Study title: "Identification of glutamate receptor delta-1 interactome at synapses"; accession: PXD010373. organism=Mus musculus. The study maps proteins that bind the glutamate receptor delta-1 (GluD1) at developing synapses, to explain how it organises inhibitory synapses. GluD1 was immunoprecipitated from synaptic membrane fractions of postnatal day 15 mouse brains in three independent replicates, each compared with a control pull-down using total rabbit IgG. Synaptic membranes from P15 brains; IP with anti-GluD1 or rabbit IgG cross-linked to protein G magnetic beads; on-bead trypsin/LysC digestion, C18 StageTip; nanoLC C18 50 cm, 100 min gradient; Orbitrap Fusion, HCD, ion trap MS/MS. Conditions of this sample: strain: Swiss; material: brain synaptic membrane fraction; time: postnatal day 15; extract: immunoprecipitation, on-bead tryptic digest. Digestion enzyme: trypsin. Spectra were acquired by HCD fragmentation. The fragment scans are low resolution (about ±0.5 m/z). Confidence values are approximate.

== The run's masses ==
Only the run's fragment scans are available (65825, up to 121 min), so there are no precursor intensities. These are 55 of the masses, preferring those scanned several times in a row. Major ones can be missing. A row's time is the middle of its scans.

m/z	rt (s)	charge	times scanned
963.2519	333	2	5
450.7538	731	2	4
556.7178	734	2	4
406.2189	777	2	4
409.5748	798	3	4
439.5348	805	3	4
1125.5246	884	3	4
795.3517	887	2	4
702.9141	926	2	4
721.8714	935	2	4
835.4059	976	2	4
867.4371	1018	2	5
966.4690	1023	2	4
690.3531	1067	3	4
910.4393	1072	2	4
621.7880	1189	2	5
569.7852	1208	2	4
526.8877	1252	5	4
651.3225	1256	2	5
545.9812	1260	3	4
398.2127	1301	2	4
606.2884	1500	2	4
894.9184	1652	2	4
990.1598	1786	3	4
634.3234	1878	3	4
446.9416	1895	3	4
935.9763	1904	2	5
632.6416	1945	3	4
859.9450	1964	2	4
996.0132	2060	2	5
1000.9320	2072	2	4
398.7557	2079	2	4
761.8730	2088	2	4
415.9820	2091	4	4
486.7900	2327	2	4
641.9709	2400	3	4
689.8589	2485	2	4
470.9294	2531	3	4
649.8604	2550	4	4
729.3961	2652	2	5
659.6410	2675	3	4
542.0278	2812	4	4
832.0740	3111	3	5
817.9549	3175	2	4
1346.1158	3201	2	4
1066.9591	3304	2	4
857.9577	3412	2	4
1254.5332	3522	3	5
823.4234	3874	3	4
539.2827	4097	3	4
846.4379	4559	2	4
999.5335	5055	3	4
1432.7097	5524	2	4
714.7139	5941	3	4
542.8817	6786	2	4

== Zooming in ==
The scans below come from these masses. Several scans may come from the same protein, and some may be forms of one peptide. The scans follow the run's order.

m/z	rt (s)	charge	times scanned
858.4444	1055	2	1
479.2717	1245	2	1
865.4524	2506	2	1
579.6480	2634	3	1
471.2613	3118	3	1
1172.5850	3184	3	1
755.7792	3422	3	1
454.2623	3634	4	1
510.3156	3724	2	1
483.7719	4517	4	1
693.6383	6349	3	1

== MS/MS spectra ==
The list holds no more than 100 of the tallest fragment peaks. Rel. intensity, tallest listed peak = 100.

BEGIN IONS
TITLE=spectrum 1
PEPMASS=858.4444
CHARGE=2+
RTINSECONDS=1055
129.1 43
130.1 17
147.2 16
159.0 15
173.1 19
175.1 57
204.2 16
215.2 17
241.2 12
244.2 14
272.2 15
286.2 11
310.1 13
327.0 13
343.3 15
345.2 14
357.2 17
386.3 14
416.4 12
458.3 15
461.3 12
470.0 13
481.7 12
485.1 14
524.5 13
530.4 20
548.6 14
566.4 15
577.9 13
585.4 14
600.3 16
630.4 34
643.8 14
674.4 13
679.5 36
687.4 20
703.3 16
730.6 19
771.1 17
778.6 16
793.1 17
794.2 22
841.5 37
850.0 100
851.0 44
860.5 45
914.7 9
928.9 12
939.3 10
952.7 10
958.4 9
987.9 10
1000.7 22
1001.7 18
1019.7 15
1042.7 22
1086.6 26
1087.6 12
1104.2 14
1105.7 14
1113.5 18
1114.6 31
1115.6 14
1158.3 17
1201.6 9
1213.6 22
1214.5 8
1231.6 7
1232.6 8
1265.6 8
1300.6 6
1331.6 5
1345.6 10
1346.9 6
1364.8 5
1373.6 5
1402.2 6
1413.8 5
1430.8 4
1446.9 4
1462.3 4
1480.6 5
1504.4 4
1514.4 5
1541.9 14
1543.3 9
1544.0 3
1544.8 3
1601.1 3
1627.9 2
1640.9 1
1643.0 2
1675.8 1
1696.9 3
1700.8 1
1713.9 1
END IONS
Peak assignments: 175.1 -> y1; 416.4 -> y3; 530.4 -> y4; 958.4 -> y7; 1086.6 -> y8; 1201.6 -> y9; 679.5 -> y10^2+; 630.4 -> b6; 1300.6 -> b11; 1413.8 -> b12; 1541.9 -> b13; 286.2 -> y2-17; 1087.6 -> y8 isotope
Best candidate: SAAERDKWIENLQR
Probability: 99%
Source protein: Ras/Rap GTPase-activating protein SynGAP (Syngap1, F6SEU4)

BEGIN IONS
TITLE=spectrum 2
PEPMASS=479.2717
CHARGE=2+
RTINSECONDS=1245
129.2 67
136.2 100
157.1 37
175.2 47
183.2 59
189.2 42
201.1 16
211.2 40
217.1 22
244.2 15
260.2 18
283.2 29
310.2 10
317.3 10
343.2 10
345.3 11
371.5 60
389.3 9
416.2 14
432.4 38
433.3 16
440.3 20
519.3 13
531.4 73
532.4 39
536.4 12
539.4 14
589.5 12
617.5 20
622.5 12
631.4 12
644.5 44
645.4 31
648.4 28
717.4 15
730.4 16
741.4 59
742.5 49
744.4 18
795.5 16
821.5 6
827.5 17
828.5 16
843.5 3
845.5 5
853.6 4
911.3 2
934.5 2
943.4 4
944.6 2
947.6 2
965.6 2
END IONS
Peak assignments: 175.2 -> y1; 345.3 -> y3; 432.4 -> y4; 531.4 -> y5; 644.5 -> y6; 741.4 -> y7; 371.5 -> y7^2+; 217.1 -> b2; 157.1 -> y1-18; 853.6 -> y8-17; 189.2 -> a2
Best candidate: SEPLVSGIR
Probability: 99%
Source protein: Phosphatase and actin regulator 3 (Phactr3, Q8BYK5)

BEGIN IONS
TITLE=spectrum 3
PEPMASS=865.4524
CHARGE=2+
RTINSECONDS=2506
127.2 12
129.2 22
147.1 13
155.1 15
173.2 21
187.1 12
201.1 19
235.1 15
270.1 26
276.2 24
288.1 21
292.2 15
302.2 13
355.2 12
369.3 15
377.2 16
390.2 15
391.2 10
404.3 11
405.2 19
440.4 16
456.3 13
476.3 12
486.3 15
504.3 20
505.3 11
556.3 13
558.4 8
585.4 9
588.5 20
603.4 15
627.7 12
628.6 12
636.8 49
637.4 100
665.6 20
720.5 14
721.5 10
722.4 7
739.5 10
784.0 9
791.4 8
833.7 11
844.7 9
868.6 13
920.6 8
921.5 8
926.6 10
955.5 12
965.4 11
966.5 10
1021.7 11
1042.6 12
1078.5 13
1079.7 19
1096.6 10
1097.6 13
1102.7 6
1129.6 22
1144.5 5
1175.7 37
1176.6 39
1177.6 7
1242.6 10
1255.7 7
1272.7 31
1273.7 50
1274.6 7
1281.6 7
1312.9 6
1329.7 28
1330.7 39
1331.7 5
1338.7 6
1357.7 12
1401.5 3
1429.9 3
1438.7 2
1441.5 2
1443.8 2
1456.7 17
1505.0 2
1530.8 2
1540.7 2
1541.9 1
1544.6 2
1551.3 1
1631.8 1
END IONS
Peak assignments: 147.1 -> y1; 404.3 -> y4; 505.3 -> y5; 720.5 -> y7; 920.6 -> y9; 1021.7 -> y10; 1078.5 -> y11; 1175.7 -> y12; 588.5 -> y12^2+; 1272.7 -> y13; 636.8 -> y13^2+; 1329.7 -> y14; 665.6 -> y14^2+; 201.1 -> b2; 288.1 -> b3; 1097.6 -> b12; 1255.7 -> y13-17; 270.1 -> b3-18; 1079.7 -> b12-18; 173.2 -> a2
Best candidate: EASLGPPGTSLSQTGLSK
Probability: 99%
Source protein: Semaphorin-6A (Sema6a, O35464)

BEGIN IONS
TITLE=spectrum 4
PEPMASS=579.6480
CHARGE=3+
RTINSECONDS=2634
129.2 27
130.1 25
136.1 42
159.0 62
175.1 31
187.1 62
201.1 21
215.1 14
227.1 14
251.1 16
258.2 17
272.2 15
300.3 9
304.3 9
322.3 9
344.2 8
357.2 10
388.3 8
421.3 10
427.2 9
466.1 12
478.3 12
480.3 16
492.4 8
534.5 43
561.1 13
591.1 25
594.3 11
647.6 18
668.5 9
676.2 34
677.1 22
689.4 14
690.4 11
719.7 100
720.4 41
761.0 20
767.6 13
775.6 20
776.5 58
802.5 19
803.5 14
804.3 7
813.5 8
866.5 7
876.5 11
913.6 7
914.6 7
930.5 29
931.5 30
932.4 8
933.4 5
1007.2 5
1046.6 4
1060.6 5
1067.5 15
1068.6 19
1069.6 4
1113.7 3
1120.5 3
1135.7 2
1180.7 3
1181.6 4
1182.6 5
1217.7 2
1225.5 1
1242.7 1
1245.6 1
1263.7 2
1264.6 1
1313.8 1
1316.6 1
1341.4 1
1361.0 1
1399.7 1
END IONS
Peak assignments: 175.1 -> y1; 304.3 -> y2; 561.1 -> y4; 689.4 -> y5; 802.5 -> y6; 930.5 -> y7; 466.1 -> y7^2+; 1067.5 -> y8; 534.5 -> y8^2+; 1180.7 -> y9; 591.1 -> y9^2+; 647.6 -> y10^2+; 676.2 -> y11^2+; 719.7 -> y12^2+; 480.3 -> y12^3+; 187.1 -> b2; 300.3 -> b3; 913.6 -> y7-17; 159.0 -> a2; 272.2 -> a3
Best candidate: GELSGLLHQLQEKER
Probability: 99%
Source protein: Kinectin (Ktn1, Q61595)

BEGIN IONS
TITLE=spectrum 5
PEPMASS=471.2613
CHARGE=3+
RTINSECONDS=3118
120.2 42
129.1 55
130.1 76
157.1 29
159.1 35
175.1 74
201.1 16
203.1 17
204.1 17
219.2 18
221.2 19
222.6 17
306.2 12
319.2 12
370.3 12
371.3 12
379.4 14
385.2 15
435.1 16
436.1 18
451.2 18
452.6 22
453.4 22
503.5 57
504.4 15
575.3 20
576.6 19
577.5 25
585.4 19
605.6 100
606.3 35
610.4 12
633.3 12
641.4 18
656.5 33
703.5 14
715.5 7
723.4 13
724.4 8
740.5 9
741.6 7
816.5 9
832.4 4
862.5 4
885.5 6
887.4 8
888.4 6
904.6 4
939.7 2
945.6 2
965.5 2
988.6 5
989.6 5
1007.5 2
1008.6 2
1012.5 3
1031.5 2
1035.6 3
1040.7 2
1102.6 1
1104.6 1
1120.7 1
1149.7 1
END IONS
Peak assignments: 222.6 -> y3^2+; 379.4 -> y6^2+; 904.6 -> y7; 503.5 -> y8^2+; 385.2 -> y9^3+; 605.6 -> y10^2+; 203.1 -> b2; 157.1 -> y1-18; 641.4 -> y5-17; 370.3 -> y6-18^2+; 988.6 -> y8-17; 319.2 -> b6-18^2+; 610.4 -> b11-18^2+; 175.1 -> y1 or a2; 120.2 -> imm. F
Best candidate: TTGFTFVVDRLR
Probability: 99%
Source protein: Lysocardiolipin acyltransferase 1 (Lclat1, Q3UN02)

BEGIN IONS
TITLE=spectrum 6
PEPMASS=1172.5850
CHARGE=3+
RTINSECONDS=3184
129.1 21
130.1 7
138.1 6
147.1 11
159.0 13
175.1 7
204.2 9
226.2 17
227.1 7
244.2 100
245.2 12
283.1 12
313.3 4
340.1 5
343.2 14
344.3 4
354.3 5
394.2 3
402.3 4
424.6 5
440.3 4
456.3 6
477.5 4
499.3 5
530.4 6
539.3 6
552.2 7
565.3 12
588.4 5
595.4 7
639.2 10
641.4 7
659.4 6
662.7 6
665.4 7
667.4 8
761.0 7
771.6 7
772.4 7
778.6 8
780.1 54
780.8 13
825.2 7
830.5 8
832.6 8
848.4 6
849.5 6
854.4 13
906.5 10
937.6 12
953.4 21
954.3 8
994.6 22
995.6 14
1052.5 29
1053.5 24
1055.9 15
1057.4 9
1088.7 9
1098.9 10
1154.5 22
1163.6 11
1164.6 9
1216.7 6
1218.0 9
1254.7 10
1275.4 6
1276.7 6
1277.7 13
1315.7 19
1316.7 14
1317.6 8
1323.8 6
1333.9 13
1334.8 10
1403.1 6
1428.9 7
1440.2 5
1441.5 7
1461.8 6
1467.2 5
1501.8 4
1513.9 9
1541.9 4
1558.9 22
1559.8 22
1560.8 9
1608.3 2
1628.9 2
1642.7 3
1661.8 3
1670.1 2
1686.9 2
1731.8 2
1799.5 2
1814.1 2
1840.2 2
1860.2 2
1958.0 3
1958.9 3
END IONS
Peak assignments: 147.1 -> y1; 244.2 -> y2; 343.2 -> y3; 456.3 -> y4; 937.6 -> y8; 994.6 -> y9; 1276.7 -> y12; 639.2 -> y12^2+; 1333.9 -> y13; 667.4 -> y13^2+; 1461.8 -> y14; 1558.9 -> y15; 780.1 -> y15^2+; 1686.9 -> y16; 854.4 -> b7; 953.4 -> b8; 1052.5 -> b9; 1254.7 -> b11; 830.5 -> b16^2+; 1958.0 -> b19; 1403.1 -> b28^2+; 1467.2 -> b29^2+; 129.1 -> y1-18; 226.2 -> y2-18; 1315.7 -> y13-18; 1541.9 -> y15-17; 1642.7 -> b16-17; 906.5 -> b18-18^2+; 954.3 -> b8 isotope; 995.6 -> y9 isotope; 1053.5 -> b9 isotope; 1334.8 -> y13 isotope; 1559.8 -> y15 isotope; 1958.9 -> b19 isotope
Best candidate: KFGDDYQVVTTSSSGSGLQPQGPGQGPQQQLVPK
Probability: 99%
Source protein: G protein-activated inward rectifier potassium channel 1 (Kcnj3, P63250)

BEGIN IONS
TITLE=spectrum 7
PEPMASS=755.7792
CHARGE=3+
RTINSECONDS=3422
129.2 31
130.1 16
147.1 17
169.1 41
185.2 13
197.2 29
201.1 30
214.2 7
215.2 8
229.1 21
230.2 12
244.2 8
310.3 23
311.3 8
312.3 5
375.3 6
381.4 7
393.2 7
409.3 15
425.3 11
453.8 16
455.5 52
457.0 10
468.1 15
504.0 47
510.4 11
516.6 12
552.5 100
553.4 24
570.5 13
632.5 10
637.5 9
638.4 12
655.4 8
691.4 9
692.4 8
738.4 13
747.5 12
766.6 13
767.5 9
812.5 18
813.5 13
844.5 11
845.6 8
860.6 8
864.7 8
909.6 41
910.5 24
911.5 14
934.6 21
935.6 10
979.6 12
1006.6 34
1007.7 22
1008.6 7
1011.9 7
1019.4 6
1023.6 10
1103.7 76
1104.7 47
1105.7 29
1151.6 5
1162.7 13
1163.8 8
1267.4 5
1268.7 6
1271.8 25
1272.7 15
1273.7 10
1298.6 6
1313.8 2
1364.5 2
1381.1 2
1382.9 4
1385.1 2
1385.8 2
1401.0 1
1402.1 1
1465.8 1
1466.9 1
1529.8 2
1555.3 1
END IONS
Peak assignments: 147.1 -> y1; 812.5 -> y8; 909.6 -> y9; 455.5 -> y9^2+; 1006.6 -> y10; 504.0 -> y10^2+; 1103.7 -> y11; 552.5 -> y11^2+; 1271.8 -> y13; 864.7 -> y17^2+; 1019.4 -> y20^2+; 229.1 -> b2; 425.3 -> b4; 637.5 -> b6; 738.4 -> b7; 1162.7 -> b11; 129.2 -> y1-18; 1382.9 -> y14-17; 691.4 -> y14-18^2+; 201.1 -> a2; 910.5 -> y9 isotope; 1007.7 -> y10 isotope; 1104.7 -> y11 isotope; 1163.8 -> b11 isotope; 1272.7 -> y13 isotope
Best candidate: VEPVLVTKQPAPPPPLEAAALK
Probability: 99%
Source protein: Kinectin (Ktn1, Q61595)

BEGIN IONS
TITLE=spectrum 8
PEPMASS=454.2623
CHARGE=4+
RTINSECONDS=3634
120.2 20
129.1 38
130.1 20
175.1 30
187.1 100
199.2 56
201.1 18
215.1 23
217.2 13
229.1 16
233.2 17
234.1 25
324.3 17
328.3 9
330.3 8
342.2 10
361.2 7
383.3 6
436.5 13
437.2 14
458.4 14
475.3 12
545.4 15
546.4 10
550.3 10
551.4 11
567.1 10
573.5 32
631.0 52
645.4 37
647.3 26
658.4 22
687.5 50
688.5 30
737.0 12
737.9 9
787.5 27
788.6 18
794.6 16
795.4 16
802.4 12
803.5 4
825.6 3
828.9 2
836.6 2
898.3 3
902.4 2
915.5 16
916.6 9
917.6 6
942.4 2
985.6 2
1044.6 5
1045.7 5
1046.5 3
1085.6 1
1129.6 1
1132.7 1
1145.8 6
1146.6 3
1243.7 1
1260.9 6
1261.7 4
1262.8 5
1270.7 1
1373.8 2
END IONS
Peak assignments: 545.4 -> y4; 658.4 -> y5; 787.5 -> y6; 915.5 -> y7; 458.4 -> y7^2+; 1044.6 -> y8; 1145.8 -> y9; 573.5 -> y9^2+; 1260.9 -> y10; 631.0 -> y10^2+; 1373.8 -> y11; 687.5 -> y11^2+; 737.0 -> y12^2+; 794.6 -> y13^2+; 342.2 -> b3; 129.1 -> y1-18; 324.3 -> b3-18; 825.6 -> b14-18^2+; 199.2 -> a2; 916.6 -> y7 isotope; 1146.6 -> y9 isotope; 1261.7 -> y10 isotope
Best candidate: LLDVLDTEKELLREK
Probability: 99%
Source protein: Coiled-coil domain-containing protein 91 (Ccdc91, Q9D8L5)

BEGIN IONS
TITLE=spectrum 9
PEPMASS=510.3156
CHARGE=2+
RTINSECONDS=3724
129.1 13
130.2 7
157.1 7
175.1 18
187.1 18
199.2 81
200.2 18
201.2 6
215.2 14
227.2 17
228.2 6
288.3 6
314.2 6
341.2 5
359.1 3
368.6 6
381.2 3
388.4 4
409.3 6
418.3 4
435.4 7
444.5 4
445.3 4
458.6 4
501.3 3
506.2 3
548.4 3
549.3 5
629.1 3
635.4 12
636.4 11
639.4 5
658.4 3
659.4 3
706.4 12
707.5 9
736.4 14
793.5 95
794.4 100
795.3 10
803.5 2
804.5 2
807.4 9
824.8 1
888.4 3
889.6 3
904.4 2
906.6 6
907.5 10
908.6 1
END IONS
Peak assignments: 175.1 -> y1; 288.3 -> y2; 435.4 -> y3; 548.4 -> y4; 635.4 -> y5; 706.4 -> y6; 793.5 -> y7; 906.6 -> y8; 227.2 -> b2; 314.2 -> b3; 157.1 -> y1-18; 418.3 -> y3-17; 889.6 -> y8-17; 199.2 -> a2; 501.3 -> precursor-18^2+
Best candidate: LISASLFLR
Probability: 99%
Source protein: Ras/Rap GTPase-activating protein SynGAP (Syngap1, F6SEU4) (or a close relative)

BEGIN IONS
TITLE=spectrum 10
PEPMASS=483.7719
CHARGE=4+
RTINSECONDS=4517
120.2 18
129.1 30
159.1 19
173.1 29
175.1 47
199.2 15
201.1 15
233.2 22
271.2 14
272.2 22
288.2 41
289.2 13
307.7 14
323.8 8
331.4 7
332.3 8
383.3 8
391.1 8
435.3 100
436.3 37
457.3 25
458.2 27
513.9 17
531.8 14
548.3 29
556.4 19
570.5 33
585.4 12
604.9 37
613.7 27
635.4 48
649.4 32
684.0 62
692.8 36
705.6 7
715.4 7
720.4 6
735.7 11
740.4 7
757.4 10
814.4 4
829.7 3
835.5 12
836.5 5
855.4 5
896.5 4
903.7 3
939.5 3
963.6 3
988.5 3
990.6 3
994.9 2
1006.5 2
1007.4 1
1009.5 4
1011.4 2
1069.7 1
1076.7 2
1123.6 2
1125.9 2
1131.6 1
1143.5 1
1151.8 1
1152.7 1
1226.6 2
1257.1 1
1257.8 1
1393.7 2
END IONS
Compared with scan 9, this peptide measures about 912.44 Da heavier. The peaks in common include scan 9's y1, y2, y3, y4 and y5. Moved by the same mass: that scan's b3 to 1226.6 (b11 here).
Peak assignments: 175.1 -> y1; 288.2 -> y2; 435.3 -> y3; 548.3 -> y4; 635.4 -> y5; 458.2 -> b4; 757.4 -> b7; 457.3 -> b8^2+; 513.9 -> b9^2+; 570.5 -> b10^2+; 1226.6 -> b11; 613.7 -> b11^2+; 649.4 -> b12^2+; 692.8 -> b13^2+; 271.2 -> y2-17; 896.5 -> b8-17; 1009.5 -> b9-17; 604.9 -> b11-18^2+; 684.0 -> b13-18^2+; 120.2 -> imm. F; 436.3 -> y3 isotope
Best candidate: GREDIADRLISASLFLR
Probability: 99%
Source protein: Ras/Rap GTPase-activating protein SynGAP (Syngap1, F6SEU4)

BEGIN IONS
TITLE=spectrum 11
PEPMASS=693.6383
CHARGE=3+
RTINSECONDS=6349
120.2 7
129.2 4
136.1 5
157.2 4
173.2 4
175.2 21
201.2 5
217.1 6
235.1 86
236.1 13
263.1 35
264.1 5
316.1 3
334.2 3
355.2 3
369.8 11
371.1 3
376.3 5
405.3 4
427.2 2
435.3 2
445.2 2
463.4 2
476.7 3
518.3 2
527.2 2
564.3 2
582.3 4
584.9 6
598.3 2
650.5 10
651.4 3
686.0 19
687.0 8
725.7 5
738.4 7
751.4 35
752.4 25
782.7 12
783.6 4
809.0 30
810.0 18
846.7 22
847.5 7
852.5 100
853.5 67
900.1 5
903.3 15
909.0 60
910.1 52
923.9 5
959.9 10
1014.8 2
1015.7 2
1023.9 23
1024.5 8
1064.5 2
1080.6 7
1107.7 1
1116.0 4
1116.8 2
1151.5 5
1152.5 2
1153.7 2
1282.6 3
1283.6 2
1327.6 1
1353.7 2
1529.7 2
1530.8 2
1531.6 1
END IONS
Peak assignments: 175.2 -> y1; 582.3 -> y4; 738.4 -> y5; 369.8 -> y5^2+; 476.7 -> y7^2+; 584.9 -> y9^2+; 650.5 -> y10^2+; 686.0 -> y11^2+; 751.4 -> y12^2+; 809.0 -> y13^2+; 852.5 -> y14^2+; 909.0 -> y15^2+; 263.1 -> b2; 376.3 -> b3; 157.2 -> y1-18; 1064.5 -> y8-17; 1151.5 -> y9-17; 1282.6 -> y10-17; 1353.7 -> y11-17; 900.1 -> y15-18^2+; 235.1 -> a2; 120.2 -> imm. F; 1152.5 -> y9-17 isotope; 1283.6 -> y10-17 isotope
Best candidate: DFLSDMAMSEVDRFMER
Probability: 99%
Source protein: Ras/Rap GTPase-activating protein SynGAP (Syngap1, F6SEU4)

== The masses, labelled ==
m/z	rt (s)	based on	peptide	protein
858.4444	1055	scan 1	SAAERDKWIENLQR	Syngap1
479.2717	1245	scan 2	SEPLVSGIR	Phactr3
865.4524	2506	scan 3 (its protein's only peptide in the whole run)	EASLGPPGTSLSQTGLSK	Sema6a (rests on one peptide)
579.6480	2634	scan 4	GELSGLLHQLQEKER	Ktn1
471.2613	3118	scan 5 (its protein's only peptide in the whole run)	TTGFTFVVDRLR	Lclat1 (rests on one peptide)
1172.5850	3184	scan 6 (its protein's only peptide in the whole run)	KFGDDYQVVTTSSSGSGLQPQGPGQGPQQQLVPK	Kcnj3 (rests on one peptide)
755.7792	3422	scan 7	VEPVLVTKQPAPPPPLEAAALK	Ktn1
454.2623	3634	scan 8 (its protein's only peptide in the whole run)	LLDVLDTEKELLREK	Ccdc91 (rests on one peptide)
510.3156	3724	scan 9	LISASLFLR	Syngap1 (or a close relative)
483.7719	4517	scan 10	GREDIADRLISASLFLR	Syngap1
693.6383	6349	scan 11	DFLSDMAMSEVDRFMER	Syngap1

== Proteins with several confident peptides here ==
- Scans 1, 9, 10 and 11: 4 peptides of Ras/Rap GTPase-activating protein SynGAP (Syngap1, F6SEU4). These scans cover residues 235-248, 463-479 and 580-596 of its 1340 residues. 1 of the peptides could also come from a close relative.
- Scans 4 and 7: 2 peptides of Kinectin (Ktn1, Q61595). These scans cover residues 143-164 and 328-342 of its 1327 residues.